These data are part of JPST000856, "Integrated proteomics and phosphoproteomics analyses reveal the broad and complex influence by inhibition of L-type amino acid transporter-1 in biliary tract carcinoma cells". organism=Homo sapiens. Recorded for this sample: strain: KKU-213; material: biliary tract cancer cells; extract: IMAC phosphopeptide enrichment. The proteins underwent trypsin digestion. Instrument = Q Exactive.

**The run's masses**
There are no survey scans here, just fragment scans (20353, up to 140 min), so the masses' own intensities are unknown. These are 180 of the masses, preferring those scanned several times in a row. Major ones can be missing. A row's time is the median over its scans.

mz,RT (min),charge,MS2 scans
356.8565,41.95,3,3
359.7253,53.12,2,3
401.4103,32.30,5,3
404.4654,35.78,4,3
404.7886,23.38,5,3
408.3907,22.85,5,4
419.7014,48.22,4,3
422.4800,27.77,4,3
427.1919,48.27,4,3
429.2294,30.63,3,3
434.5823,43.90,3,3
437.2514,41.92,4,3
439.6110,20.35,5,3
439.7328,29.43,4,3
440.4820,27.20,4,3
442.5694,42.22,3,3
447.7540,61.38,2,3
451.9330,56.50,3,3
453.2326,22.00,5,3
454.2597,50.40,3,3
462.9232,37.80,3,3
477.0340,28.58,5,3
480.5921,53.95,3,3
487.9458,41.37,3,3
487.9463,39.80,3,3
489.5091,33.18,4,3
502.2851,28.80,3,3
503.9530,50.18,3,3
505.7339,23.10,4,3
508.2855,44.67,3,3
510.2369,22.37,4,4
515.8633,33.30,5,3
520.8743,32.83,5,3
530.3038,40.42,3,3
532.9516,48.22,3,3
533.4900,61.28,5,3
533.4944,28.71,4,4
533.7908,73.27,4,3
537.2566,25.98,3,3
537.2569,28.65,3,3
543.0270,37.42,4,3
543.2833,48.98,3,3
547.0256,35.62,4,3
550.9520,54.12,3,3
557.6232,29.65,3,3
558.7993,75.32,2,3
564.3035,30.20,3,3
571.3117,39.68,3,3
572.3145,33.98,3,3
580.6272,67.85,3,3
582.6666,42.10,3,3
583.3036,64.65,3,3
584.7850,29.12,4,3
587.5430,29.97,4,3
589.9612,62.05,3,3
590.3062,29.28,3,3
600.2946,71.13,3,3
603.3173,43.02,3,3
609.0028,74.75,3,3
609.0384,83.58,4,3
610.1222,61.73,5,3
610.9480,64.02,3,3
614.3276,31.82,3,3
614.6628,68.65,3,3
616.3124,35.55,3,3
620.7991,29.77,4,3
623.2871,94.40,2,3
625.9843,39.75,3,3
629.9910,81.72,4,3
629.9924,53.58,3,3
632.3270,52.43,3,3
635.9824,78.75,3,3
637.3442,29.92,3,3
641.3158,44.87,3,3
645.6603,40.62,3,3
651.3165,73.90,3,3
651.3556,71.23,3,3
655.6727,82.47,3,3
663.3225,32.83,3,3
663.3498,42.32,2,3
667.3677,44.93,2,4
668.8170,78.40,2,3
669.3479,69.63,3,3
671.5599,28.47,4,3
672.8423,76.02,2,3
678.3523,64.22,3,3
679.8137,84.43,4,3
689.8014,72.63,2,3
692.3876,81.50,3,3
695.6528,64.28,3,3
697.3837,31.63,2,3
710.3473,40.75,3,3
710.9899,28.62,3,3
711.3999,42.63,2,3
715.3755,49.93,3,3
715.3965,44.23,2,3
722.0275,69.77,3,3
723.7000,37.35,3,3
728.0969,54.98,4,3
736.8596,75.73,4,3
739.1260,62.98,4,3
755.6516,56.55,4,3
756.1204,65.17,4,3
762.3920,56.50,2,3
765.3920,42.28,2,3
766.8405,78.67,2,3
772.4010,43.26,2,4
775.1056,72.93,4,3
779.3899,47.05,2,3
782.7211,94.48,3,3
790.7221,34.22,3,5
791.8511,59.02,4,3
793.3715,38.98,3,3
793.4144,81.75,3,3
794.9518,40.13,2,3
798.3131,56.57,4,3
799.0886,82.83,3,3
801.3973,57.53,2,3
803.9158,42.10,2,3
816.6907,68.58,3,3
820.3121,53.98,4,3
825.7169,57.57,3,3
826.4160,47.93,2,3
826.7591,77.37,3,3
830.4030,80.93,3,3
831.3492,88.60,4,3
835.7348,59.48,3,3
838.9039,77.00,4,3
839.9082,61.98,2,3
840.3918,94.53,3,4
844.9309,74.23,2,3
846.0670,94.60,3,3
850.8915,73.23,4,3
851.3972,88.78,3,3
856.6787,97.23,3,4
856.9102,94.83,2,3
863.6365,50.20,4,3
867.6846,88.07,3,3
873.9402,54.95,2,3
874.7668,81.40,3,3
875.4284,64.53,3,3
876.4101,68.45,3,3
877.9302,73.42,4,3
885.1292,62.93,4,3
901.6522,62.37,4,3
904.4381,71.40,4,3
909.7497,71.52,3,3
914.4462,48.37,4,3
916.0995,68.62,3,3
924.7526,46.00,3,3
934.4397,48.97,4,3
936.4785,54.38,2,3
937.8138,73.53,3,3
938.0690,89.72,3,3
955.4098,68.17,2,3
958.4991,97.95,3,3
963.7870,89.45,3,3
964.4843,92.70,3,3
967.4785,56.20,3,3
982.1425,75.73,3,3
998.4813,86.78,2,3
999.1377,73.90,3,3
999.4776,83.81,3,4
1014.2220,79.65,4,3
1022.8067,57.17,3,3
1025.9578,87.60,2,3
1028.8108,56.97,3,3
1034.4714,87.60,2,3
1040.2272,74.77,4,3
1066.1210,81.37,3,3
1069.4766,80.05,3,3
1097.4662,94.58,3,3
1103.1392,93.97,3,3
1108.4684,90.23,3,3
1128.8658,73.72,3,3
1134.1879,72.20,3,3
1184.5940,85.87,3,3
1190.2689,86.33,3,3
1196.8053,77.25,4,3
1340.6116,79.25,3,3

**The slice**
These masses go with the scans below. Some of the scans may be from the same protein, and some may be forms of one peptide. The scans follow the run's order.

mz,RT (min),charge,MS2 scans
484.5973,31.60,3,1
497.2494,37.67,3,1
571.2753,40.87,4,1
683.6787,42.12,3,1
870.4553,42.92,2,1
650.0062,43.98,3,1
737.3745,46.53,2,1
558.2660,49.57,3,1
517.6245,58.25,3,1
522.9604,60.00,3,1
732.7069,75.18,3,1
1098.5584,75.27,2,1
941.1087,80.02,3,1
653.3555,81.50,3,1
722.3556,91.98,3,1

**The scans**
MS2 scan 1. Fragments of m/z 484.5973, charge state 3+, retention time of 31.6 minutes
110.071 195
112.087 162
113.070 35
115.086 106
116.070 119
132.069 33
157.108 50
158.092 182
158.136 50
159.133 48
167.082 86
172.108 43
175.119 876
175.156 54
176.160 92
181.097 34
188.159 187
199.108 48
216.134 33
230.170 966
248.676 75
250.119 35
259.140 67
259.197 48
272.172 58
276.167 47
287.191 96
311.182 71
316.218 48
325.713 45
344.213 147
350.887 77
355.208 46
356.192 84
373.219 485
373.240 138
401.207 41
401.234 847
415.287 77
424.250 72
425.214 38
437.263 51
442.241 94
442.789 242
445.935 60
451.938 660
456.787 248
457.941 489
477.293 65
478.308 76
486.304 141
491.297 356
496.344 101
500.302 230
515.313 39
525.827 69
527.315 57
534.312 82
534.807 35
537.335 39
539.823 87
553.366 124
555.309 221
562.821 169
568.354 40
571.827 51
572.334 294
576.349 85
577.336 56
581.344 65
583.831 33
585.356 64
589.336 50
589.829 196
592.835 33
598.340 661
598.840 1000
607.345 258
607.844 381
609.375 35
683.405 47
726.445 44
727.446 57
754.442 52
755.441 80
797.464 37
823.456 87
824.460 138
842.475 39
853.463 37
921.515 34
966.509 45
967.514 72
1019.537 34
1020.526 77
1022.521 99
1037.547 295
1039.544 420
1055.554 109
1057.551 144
Peak annotations: y1 at 175.119; y2 at 276.167; y3 at 373.219; b1 at 287.191; b2 at 344.213; b3 at 401.234; b5 at 555.309; b6++ at 456.787; y1-H2O at 157.108; y1-NH3 at 158.092; y2-NH3 at 259.140; y3-H2O at 355.208; y3-NH3 at 356.192; y4-H3PO4 at 442.241; y7-H3PO4++ at 477.293; y9-H3PO4++ at 534.312; b7-H3PO4++ at 491.297; b8-H3PO4++ at 539.823; a1 at 259.197; a2 at 316.218; a3 at 373.240; a5 at 527.315; prec-H3PO4+++ at 451.938; imm. R-NH3 at 112.087; whole tag at 230.170
Leading candidate: [TMT6plex]-GGGPGK[TMT6plex]S[Phospho]PTR, 99%
Source protein: Mitotic-spindle organizing protein 2B (MZT2B, Q6NZ67)

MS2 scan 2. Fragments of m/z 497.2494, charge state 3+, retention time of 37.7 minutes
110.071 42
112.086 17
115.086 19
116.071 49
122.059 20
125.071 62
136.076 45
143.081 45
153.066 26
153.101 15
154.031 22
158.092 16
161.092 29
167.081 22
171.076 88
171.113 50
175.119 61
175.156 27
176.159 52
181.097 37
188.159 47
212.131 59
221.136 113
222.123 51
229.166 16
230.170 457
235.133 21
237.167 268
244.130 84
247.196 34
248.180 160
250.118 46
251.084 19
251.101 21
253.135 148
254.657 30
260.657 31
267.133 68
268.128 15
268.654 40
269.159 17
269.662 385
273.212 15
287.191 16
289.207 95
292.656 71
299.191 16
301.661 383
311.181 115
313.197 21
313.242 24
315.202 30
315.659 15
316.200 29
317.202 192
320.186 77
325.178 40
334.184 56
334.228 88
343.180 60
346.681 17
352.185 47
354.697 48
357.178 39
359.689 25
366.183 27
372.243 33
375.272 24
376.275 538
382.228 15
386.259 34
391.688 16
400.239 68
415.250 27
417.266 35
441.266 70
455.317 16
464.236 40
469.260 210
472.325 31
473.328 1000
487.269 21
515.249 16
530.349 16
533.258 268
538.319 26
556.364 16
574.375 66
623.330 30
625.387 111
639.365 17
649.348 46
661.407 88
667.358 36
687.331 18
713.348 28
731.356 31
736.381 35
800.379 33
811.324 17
Peak annotations: y1 at 376.275; y2 at 473.328; y2++ at 237.167; y3 at 574.375; y4 at 661.407; b1 at 317.202; b2 at 464.236; y2-H2O at 455.317; y3-H2O at 556.364; b2-CH4SO at 400.239; b3-H3PO4 at 533.258; b5-H3PO4 at 731.356; b5-H2O at 811.324; a1 at 289.207; whole tag at 230.170
Leading candidate: [TMT6plex]-SM[Oxidation]S[Phospho]PTSTPK[TMT6plex], 99%
Source protein: Pre-mRNA cleavage complex 2 protein Pcf11 (PCF11, O94913)

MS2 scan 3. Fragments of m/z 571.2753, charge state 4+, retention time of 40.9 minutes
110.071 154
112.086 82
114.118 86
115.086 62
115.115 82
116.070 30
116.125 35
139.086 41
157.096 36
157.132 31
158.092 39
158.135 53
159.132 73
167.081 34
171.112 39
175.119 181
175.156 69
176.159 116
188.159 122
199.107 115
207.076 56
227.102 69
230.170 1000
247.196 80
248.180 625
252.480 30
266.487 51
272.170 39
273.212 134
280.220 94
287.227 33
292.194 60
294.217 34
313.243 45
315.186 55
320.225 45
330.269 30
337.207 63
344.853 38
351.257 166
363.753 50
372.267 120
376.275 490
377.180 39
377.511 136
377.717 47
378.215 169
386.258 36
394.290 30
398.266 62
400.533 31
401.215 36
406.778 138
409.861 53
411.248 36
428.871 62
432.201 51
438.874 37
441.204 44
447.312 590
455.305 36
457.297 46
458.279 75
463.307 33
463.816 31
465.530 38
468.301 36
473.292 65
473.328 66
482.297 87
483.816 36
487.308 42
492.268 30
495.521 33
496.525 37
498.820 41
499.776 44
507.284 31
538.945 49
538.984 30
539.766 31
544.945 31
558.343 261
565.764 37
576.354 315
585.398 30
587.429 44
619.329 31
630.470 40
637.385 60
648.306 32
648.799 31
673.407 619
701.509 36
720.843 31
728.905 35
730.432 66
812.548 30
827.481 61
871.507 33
Peak annotations: nothing assigned
Leading candidate: unknown

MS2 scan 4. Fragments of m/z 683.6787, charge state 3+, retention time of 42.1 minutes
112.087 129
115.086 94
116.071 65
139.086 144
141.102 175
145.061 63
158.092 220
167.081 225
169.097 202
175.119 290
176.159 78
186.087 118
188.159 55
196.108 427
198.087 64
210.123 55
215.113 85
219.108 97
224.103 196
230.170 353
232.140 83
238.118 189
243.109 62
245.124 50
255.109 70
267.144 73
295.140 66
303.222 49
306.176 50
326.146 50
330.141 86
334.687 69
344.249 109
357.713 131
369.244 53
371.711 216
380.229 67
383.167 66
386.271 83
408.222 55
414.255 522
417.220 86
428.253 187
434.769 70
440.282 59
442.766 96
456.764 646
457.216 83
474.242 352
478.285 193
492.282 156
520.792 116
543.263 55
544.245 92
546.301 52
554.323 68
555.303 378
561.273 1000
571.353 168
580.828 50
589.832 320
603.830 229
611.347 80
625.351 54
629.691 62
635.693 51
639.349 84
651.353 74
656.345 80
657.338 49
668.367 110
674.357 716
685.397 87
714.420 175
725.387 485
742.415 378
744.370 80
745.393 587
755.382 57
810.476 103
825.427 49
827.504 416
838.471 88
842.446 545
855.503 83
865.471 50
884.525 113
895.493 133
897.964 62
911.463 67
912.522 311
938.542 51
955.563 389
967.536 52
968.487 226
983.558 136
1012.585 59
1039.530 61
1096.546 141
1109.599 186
Peak annotations: y1 at 175.119; y2 at 232.140; y4 at 417.220; y5 at 474.242; y6 at 561.273; y7 at 674.357; y8 at 745.393; y9 at 842.446; b1 at 386.271; b4 at 571.353; b6 at 685.397; b7 at 742.415; b7++ at 371.711; b8 at 855.503; b8++ at 428.253; b9 at 912.522; b9++ at 456.764; b10 at 983.558; b10++ at 492.282; b11++ at 520.792; y1-NH3 at 158.092; y2-NH3 at 215.113; y5-NH3 at 457.216; y6-H2O at 543.263; y6-NH3 at 544.245; y7-H2O at 656.345; y9-NH3 at 825.427; y10-H3PO4 at 911.463; y11-H3PO4 at 968.487; y12-H3PO4 at 1039.530; y13-H3PO4 at 1096.546; b2-NH3 at 440.282; b4-NH3 at 554.323; b5-NH3 at 611.347; b5-NH3++ at 306.176; b6-NH3 at 668.367; b6-NH3++ at 334.687; b7-NH3 at 725.387; b8-NH3 at 838.471; b9-NH3 at 895.493; b12-H3PO4 at 1109.599; b12-H3PO4++ at 555.303; b13-H3PO4++ at 603.830; b14-H3PO4++ at 639.349; a7 at 714.420; a8 at 827.504; a9 at 884.525; a10 at 955.563; int(PA-CO) at 141.102; int(SG) at 145.061; int(PA) at 169.097; int(GQ) at 186.087; int(GGQ) at 243.109; int(SGGQ) at 330.141; imm. R-NH3 at 112.087; whole tag at 230.170
Leading candidate: [TMT6plex]-RAGGGGGLGAGS[Phospho]PALSGGQGR, 99%
Source protein: Ras-related protein Rab-12 (RAB12, Q6IQ22)

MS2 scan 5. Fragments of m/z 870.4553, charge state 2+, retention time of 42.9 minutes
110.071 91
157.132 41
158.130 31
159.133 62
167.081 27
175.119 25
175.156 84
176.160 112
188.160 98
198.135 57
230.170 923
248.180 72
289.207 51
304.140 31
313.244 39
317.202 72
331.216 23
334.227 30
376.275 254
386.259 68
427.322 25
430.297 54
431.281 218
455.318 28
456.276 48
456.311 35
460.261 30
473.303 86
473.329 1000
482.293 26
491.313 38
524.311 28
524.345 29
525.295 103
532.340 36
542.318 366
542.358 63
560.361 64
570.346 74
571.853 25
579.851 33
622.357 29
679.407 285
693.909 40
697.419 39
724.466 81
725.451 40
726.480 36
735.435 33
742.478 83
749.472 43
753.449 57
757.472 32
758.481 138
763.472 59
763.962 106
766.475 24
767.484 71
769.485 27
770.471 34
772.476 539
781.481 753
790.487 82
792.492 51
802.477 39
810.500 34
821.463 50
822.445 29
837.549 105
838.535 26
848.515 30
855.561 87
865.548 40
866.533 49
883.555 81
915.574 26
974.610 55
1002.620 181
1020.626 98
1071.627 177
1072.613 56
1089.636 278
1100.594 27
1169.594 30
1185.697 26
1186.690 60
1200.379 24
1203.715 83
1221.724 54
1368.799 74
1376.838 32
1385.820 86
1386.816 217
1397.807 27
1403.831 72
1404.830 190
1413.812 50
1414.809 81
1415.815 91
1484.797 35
Peak annotations: y1 at 376.275; y2 at 473.329; b1 at 317.202; b2 at 473.303; y2-H2O at 455.318; y4-H3PO4 at 679.407; y5-H3PO4 at 792.492; b2-NH3 at 456.276; b6-H3PO4 at 865.548; b8-H3PO4 at 1169.594; a1 at 289.207; prec-H3PO4++ at 821.463; imm. H at 110.071; whole tag at 230.170
Leading candidate: [TMT6plex]-SRS[Phospho]PIIHS[Phospho]PK[TMT6plex], 99%
Source protein: Pre-mRNA cleavage complex 2 protein Pcf11 (PCF11, O94913)

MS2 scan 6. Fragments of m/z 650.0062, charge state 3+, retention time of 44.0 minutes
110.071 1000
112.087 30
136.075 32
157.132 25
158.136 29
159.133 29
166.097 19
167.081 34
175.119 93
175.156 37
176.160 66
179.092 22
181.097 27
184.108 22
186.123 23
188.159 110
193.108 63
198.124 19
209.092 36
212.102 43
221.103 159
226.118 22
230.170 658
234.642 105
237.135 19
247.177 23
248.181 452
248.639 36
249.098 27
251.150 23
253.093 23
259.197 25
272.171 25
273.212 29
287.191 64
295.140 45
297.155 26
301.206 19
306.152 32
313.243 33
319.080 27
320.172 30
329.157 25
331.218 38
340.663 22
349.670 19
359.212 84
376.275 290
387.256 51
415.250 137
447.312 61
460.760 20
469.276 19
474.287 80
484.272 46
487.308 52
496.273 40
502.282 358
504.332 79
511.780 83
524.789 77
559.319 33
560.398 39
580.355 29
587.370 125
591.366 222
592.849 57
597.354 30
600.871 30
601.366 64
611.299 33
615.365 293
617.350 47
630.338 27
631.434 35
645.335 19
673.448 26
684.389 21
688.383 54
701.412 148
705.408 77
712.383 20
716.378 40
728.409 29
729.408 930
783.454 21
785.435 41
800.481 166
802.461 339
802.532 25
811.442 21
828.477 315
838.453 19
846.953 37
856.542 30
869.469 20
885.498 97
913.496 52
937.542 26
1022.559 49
Peak annotations: y1 at 376.275; y2 at 504.332; y3 at 591.366; y4 at 705.408; y5 at 802.461; b1 at 287.191; b2 at 415.250; b3 at 502.282; b4 at 615.365; b5 at 729.408; b6 at 828.477; y2-NH3 at 487.308; y4-NH3 at 688.383; y5-NH3 at 785.435; y6-H3PO4 at 885.498; y7-H3PO4 at 1022.559; y7-H3PO4++ at 511.780; b3-H2O at 484.272; b4-H2O at 597.354; b5-NH3 at 712.383; b8-H3PO4++ at 524.789; b10-H3PO4++ at 630.338; a1 at 259.197; a2 at 387.256; a3 at 474.287; a4 at 587.370; a5 at 701.412; a6 at 800.481; prec-H3PO4+++ at 617.350; int(PN-CO) at 184.108; int(PN) at 212.102; int(VH) at 237.135; int(HT[Phospho]) at 319.080; imm. H at 110.071; whole tag at 230.170
Leading candidate: [TMT6plex]-GQSINVHT[Phospho]PNSQK[TMT6plex], 99%
Source protein: Serine/threonine-protein kinase VRK2 (VRK2, Q86Y07)

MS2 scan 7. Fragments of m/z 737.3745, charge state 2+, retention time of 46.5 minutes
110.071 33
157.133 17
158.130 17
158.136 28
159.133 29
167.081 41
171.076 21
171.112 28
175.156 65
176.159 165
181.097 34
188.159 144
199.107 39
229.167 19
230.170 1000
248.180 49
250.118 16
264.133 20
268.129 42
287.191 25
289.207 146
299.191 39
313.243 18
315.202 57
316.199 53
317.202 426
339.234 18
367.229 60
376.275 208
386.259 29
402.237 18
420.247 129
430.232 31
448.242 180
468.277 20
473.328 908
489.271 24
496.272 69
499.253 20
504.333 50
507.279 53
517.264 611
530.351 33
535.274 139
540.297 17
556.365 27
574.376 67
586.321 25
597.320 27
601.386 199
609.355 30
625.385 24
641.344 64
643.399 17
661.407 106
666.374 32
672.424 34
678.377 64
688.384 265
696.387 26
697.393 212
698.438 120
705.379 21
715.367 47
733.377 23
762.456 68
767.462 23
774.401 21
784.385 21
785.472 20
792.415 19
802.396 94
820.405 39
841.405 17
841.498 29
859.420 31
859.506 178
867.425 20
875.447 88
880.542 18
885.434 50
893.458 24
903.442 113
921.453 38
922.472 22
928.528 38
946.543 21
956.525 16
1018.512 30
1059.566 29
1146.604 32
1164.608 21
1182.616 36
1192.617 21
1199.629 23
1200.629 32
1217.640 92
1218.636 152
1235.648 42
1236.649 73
Against scan 2, this peptide measures about 15.99 Da lighter. The peaks in common include scan 2's b1, y1, y2, y3 and y4. Moved by the same mass: scan 2's b2 to 448.242.
Peak annotations: y1 at 376.275; y2 at 473.328; y3 at 574.376; y4 at 661.407; y5 at 762.456; y6 at 859.506; b1 at 317.202; b2 at 448.242; y3-H2O at 556.365; y4-H2O at 643.399; y6-H2O at 841.498; y7-H3PO4 at 928.528; y8-H3PO4 at 1059.566; b2-H2O at 430.232; b3-H3PO4 at 517.264; b5-H3PO4 at 715.367; b6-H3PO4 at 802.396; b7-H3PO4 at 903.442; a1 at 289.207; a2 at 420.247; prec-H3PO4++ at 688.384; int(PT-CO) at 171.112; int(PT-H2O) at 181.097; int(PT) at 199.107; whole tag at 230.170
Leading candidate: [TMT6plex]-SMS[Phospho]PTSTPK[TMT6plex], 98%
Source protein: Pre-mRNA cleavage complex 2 protein Pcf11 (PCF11, O94913)

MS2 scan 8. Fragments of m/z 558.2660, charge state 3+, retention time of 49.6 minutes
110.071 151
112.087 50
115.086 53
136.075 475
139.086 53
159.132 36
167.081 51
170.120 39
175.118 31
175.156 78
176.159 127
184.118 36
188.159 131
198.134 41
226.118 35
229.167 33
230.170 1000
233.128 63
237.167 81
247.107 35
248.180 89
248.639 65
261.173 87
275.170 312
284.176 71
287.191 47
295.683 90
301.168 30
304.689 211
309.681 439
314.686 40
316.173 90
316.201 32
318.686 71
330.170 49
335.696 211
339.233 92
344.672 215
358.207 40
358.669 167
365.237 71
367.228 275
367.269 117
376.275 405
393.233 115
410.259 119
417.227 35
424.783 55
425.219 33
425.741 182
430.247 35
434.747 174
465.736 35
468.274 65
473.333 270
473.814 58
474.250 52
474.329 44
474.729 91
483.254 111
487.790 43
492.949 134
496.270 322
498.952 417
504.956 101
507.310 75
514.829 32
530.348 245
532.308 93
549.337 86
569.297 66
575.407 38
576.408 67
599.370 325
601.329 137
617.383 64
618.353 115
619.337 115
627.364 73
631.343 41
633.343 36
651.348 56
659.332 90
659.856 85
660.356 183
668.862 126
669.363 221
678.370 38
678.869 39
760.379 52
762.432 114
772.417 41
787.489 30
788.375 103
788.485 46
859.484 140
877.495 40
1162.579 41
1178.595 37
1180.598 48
Peak annotations: y1 at 376.275; y2++ at 237.167; y3 at 530.348; b1 at 393.233; b2 at 549.337; b2++ at 275.170; b3++ at 358.669; y4-H3PO4 at 599.370; y5-H3PO4 at 762.432; y6-H3PO4 at 859.484; y6-H3PO4++ at 430.247; b2-NH3 at 532.308; b3-H3PO4 at 618.353; b3-H3PO4++ at 309.681; b4-H3PO4++ at 358.207; a1 at 365.237; imm. R-NH3 at 112.087; imm. Y at 136.075; whole tag at 230.170
Leading candidate: [TMT6plex]-YRS[Phospho]PYS[Phospho]GPK[TMT6plex], 98%
Source protein: RNA-binding protein 39 (RBM39, Q14498)

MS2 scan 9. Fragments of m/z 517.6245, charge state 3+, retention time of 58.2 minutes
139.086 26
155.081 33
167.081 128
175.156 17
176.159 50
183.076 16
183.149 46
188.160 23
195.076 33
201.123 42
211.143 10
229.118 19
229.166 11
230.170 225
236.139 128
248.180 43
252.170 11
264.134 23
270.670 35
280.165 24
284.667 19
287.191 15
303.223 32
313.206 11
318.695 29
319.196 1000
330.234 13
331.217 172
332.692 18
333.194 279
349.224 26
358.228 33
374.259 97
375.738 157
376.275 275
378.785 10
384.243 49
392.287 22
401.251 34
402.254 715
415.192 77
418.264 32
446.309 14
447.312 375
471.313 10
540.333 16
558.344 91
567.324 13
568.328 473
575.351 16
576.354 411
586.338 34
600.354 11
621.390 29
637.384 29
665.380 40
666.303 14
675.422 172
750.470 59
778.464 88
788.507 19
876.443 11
Peak annotations: y1 at 376.275; y2 at 447.312; y3 at 576.354; y4 at 675.422; y5 at 788.507; b1 at 331.217; b2 at 402.254; b4 at 666.303; b6 at 876.443; y3-H2O at 558.344; y3-NH3++ at 280.165; b2-H2O at 384.243; b4-H3PO4 at 568.328; b5-H3PO4 at 665.380; b6-H3PO4 at 778.464; a1 at 303.223; a2 at 374.259; a3 at 471.313; int(PL-CO) at 183.149; int(VE-CO) at 201.123; int(PL) at 211.143; int(VE) at 229.118; whole tag at 230.170
Leading candidate: [TMT6plex]-TAPS[Phospho]PLVEAK[TMT6plex], 99%
Source protein: DENN domain-containing protein 1A (DENND1A, Q8TEH3)

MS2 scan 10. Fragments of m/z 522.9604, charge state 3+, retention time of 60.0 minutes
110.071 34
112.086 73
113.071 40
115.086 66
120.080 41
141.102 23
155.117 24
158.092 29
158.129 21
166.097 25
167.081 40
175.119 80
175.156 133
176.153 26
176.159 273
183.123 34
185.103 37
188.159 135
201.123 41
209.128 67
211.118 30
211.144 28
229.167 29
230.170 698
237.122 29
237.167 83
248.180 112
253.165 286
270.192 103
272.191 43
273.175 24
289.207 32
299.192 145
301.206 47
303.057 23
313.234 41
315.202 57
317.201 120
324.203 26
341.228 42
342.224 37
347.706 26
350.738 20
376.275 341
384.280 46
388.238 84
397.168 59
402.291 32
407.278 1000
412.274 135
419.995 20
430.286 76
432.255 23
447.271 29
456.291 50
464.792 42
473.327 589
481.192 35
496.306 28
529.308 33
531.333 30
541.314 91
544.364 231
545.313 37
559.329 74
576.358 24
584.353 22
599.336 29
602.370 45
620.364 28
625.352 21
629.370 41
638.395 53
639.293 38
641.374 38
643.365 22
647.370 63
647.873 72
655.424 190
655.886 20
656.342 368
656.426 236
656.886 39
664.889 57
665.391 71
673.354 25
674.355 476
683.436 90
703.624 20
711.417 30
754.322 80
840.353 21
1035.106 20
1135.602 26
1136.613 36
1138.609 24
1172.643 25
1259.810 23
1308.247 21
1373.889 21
Peak annotations: y1 at 376.275; y2 at 473.327; y2++ at 237.167; y3 at 544.364; y4++ at 350.738; y5++ at 407.278; y6++ at 464.792; y7++ at 529.308; b1 at 397.168; b3 at 639.293; b4 at 754.322; y4-NH3 at 683.436; y4-NH3++ at 342.224; b2-H3PO4 at 412.274; b3-H3PO4 at 541.314; b4-H3PO4 at 656.342; int(LRA) at 341.228; imm. R-NH3 at 112.086; whole tag at 230.170
Leading candidate: [TMT6plex]-S[Phospho]LEDLRAPK[TMT6plex], 99%
Source protein: DENN domain-containing protein 1A (DENND1A, Q8TEH3)

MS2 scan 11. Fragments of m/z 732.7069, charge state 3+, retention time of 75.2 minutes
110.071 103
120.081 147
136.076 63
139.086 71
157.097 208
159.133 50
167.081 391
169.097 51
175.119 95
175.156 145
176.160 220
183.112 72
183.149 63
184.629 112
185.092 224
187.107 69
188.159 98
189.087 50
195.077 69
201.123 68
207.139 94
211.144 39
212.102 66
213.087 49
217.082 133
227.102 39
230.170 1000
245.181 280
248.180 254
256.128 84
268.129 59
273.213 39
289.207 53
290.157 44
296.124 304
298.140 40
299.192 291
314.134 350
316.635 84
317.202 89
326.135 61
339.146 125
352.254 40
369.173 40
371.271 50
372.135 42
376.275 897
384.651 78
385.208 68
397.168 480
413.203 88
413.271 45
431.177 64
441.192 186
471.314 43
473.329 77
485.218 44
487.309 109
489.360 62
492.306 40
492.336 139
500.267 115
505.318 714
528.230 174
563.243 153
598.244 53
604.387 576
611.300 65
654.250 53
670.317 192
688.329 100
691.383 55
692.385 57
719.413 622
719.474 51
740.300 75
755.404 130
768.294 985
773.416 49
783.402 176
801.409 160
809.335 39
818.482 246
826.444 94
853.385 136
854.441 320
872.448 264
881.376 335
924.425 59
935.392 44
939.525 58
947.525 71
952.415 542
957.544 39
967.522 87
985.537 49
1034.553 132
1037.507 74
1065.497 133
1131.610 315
Peak annotations: y1 at 376.275; y2 at 505.318; y3 at 604.387; y4 at 719.413; y5 at 818.482; y6 at 947.525; y7 at 1034.553; y8 at 1131.610; b1 at 397.168; b3 at 654.250; b4 at 768.294; b5 at 881.376; b6 at 952.415; b7 at 1065.497; y2-H2O at 487.309; b4-H3PO4 at 670.317; b5-H3PO4 at 783.402; b6-H3PO4 at 854.441; b6-NH3 at 935.392; b7-H3PO4 at 967.522; a1 at 369.173; a4 at 740.300; a5 at 853.385; a6 at 924.425; a7 at 1037.507; int(PS-CO) at 157.097; int(PS-H2O) at 167.081; int(IP-CO) at 183.149; int(PS) at 185.092; int(SE-CO) at 189.087; int(IP) at 211.144; int(SE) at 217.082; int(PSE-H2O) at 296.124; int(PSE) at 314.134; int(PC[Carbamidomethyl]N) at 372.135; int(PSEV) at 413.203; int(SEVD) at 431.177; int(PC[Carbamidomethyl]NL) at 485.218; int(PSEVD) at 528.230; whole tag at 230.170
Leading candidate: [TMT6plex]-S[Phospho]PC[Carbamidomethyl]NLAIPSEVDVEK[TMT6plex], 99%
Source protein: Transcription factor SPT20 homolog (SUPT20H, Q8NEM7)

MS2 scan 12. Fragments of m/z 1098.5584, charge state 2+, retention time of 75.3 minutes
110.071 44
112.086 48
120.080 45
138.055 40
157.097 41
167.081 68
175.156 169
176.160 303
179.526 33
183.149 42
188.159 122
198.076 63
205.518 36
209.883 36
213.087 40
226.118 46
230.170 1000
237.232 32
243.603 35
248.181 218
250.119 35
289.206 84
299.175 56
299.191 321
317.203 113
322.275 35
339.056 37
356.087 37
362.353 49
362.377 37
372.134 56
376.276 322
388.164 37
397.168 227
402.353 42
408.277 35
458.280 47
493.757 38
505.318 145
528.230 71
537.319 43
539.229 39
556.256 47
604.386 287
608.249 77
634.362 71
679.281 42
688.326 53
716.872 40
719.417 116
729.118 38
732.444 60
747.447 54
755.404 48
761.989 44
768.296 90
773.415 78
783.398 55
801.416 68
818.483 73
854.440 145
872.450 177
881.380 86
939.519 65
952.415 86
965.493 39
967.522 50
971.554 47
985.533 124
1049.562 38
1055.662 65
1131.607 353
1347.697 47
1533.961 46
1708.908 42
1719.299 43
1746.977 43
The same neutral mass as scan 11, in a different charge state and at about the same time. Recurring here: that scan's b5, b6, y1, y2, y3, y4, y5 and y8.
Peak annotations: y1 at 376.276; y2 at 505.318; y3 at 604.386; y4 at 719.417; y5 at 818.483; y8 at 1131.607; b1 at 397.168; b4 at 768.296; b5 at 881.380; b6 at 952.415; b5-H3PO4 at 783.398; b6-H3PO4 at 854.440; b7-H3PO4 at 967.522; prec-H3PO4++ at 1049.562; int(PC[Carbamidomethyl]N) at 372.134; int(C[Carbamidomethyl]NL) at 388.164; int(PSEVD) at 528.230; int(PC[Carbamidomethyl]NLA) at 556.256; whole tag at 230.170
Leading candidate: [TMT6plex]-S[Phospho]PC[Carbamidomethyl]NLAIPSEVDVEK[TMT6plex], 99%
Source protein: Transcription factor SPT20 homolog (SUPT20H, Q8NEM7)

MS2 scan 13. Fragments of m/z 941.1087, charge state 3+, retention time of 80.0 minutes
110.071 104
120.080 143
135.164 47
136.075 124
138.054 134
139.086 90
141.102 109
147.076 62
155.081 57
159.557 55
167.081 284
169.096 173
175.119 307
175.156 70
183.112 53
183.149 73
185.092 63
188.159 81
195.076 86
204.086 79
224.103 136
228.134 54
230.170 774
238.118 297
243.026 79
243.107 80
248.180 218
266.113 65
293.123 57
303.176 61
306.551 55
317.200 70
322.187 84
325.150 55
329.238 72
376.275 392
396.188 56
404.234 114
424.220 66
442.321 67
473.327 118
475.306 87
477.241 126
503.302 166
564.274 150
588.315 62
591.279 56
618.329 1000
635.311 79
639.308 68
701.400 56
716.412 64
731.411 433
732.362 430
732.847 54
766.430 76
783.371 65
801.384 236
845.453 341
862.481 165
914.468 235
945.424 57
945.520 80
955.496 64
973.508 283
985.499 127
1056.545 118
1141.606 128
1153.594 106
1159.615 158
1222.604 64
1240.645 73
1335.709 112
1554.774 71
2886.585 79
Peak annotations: y1 at 175.119; y2 at 303.176; y4 at 477.241; y5 at 564.274; y6 at 635.311; y7 at 732.362; b1 at 317.200; b2 at 404.234; b3 at 503.302; b4 at 618.329; b5 at 731.411; b6 at 845.453; b7 at 973.508; b9 at 1159.615; y8-H3PO4 at 801.384; y9-H3PO4 at 914.468; y10-H3PO4 at 985.499; y11-H3PO4 at 1056.545; y12-H3PO4 at 1153.594; b7-H2O at 955.496; b9-H2O at 1141.606; a3 at 475.306; a7 at 945.520; int(PA-CO) at 141.102; int(PA) at 169.096; int(LN) at 228.134; int(NQ) at 243.107; whole tag at 230.170
Leading candidate: [TMT6plex]-SSVDLNQVSMLS[Phospho]PAALS[Phospho]PASSSQR, 95%
Source protein: Transcription factor SPT20 homolog (SUPT20H, Q8NEM7)

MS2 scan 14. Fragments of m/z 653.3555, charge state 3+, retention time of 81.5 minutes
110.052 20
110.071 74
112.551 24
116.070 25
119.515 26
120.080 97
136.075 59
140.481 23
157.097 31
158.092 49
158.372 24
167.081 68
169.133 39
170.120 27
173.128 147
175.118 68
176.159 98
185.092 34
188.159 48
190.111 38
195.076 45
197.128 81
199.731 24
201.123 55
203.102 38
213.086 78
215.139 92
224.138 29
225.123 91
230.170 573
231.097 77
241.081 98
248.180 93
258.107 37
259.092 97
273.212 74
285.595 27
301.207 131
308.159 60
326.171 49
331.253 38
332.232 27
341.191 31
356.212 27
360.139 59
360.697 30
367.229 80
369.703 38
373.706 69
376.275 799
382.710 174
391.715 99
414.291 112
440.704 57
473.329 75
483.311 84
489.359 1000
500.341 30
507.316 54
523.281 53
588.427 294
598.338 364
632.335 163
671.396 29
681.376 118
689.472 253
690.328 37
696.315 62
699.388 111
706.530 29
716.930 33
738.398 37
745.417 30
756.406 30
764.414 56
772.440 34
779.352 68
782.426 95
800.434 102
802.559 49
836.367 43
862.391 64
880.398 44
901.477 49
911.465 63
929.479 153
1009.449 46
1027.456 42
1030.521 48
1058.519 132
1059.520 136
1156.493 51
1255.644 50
Peak annotations: y1 at 376.275; y2 at 489.359; y3 at 588.427; y4 at 689.472; y5 at 802.559; b1 at 301.207; b2 at 414.291; b4 at 696.315; b7 at 1027.456; b8 at 1156.493; b3-H3PO4 at 483.311; b4-H3PO4 at 598.338; b5-H3PO4 at 699.388; b5-H2O at 779.352; b6-H3PO4 at 800.434; b6-H2O at 880.398; b7-H3PO4 at 929.479; b7-H2O at 1009.449; b8-H3PO4 at 1058.519; a1 at 273.212; int(TV-CO) at 173.128; int(TT-H2O) at 185.092; int(LT-H2O) at 197.128; int(TV) at 201.123; int(TT) at 203.102; int(TE-H2O) at 213.086; int(LT) at 215.139; int(TE) at 231.097; int(EE-H2O) at 241.081; int(EE) at 259.092; int(TEE) at 360.139; whole tag at 230.170; b8-H3PO4 isotope at 1059.520
Leading candidate: [TMT6plex]-ALS[Phospho]DTTEELTVIK[TMT6plex], 99%
Source protein: Solute carrier family 2, facilitated glucose transporter member 12 (SLC2A12, Q8TD20)

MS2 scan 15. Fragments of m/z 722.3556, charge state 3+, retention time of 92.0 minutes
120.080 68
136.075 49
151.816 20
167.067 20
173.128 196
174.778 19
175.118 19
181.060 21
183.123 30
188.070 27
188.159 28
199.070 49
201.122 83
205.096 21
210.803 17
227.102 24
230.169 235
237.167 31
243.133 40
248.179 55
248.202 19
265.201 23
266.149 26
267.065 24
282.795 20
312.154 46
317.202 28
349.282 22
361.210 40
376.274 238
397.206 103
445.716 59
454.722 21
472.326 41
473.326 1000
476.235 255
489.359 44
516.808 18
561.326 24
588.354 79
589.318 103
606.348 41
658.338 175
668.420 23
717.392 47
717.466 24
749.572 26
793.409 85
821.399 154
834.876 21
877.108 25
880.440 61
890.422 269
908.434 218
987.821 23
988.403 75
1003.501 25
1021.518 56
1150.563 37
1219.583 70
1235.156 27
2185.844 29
Peak annotations: y1 at 376.274; y2 at 473.326; y2++ at 237.167; y3 at 588.354; y4 at 717.392; b1 at 361.210; b2 at 476.235; b3 at 589.318; b4-H3PO4 at 658.338; b5-H3PO4 at 821.399; b6-H3PO4 at 908.434; b6-H2O at 988.403; b7-H3PO4 at 1021.518; b8-H3PO4 at 1150.563; a3 at 561.326; int(SL-CO) at 173.128; int(SL) at 201.122; int(LE) at 243.133; imm. Y at 136.075; whole tag at 230.169
Leading candidate: [TMT6plex]-MDLS[Phospho]YSLESIEDPK[TMT6plex], 95%
Source protein: Centromere-associated protein E (CENPE, Q02224)

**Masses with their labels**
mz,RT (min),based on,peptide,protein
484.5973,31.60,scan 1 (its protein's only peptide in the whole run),[TMT6plex]-GGGPGK[TMT6plex]S[Phospho]PTR,MZT2B (rests on one peptide)
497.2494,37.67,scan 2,[TMT6plex]-SM[Oxidation]S[Phospho]PTSTPK[TMT6plex],PCF11
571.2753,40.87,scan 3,unknown,-
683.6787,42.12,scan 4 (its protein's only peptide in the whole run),[TMT6plex]-RAGGGGGLGAGS[Phospho]PALSGGQGR,RAB12 (rests on one peptide)
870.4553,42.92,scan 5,[TMT6plex]-SRS[Phospho]PIIHS[Phospho]PK[TMT6plex],PCF11
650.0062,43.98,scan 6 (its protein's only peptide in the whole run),[TMT6plex]-GQSINVHT[Phospho]PNSQK[TMT6plex],VRK2 (rests on one peptide)
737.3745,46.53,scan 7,[TMT6plex]-SMS[Phospho]PTSTPK[TMT6plex],PCF11
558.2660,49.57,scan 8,[TMT6plex]-YRS[Phospho]PYS[Phospho]GPK[TMT6plex],RBM39
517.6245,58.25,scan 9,[TMT6plex]-TAPS[Phospho]PLVEAK[TMT6plex],DENND1A
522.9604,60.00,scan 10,[TMT6plex]-S[Phospho]LEDLRAPK[TMT6plex],DENND1A
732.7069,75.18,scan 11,[TMT6plex]-S[Phospho]PC[Carbamidomethyl]NLAIPSEVDVEK[TMT6plex],SUPT20H
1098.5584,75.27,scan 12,[TMT6plex]-S[Phospho]PC[Carbamidomethyl]NLAIPSEVDVEK[TMT6plex],SUPT20H
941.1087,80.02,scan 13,[TMT6plex]-SSVDLNQVSMLS[Phospho]PAALS[Phospho]PASSSQR,SUPT20H
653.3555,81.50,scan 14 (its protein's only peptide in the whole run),[TMT6plex]-ALS[Phospho]DTTEELTVIK[TMT6plex],SLC2A12 (rests on one peptide)
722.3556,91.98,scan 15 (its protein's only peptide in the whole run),[TMT6plex]-MDLS[Phospho]YSLESIEDPK[TMT6plex],CENPE (rests on one peptide)

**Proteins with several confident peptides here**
- Scans 2, 5 and 7: 2 peptides of Pre-mRNA cleavage complex 2 protein Pcf11 (PCF11, O94913). These scans cover residues 487-496 and 509-517 of its 1555 residues.
- Scans 9 and 10: 2 peptides of DENN domain-containing protein 1A (DENND1A, Q8TEH3). These scans cover residues 470-479 and 592-600 of its 1009 residues.
- Scans 11, 12 and 13: 2 peptides of Transcription factor SPT20 homolog (SUPT20H, Q8NEM7). These scans cover residues 296-310 and 508-531 of its 779 residues.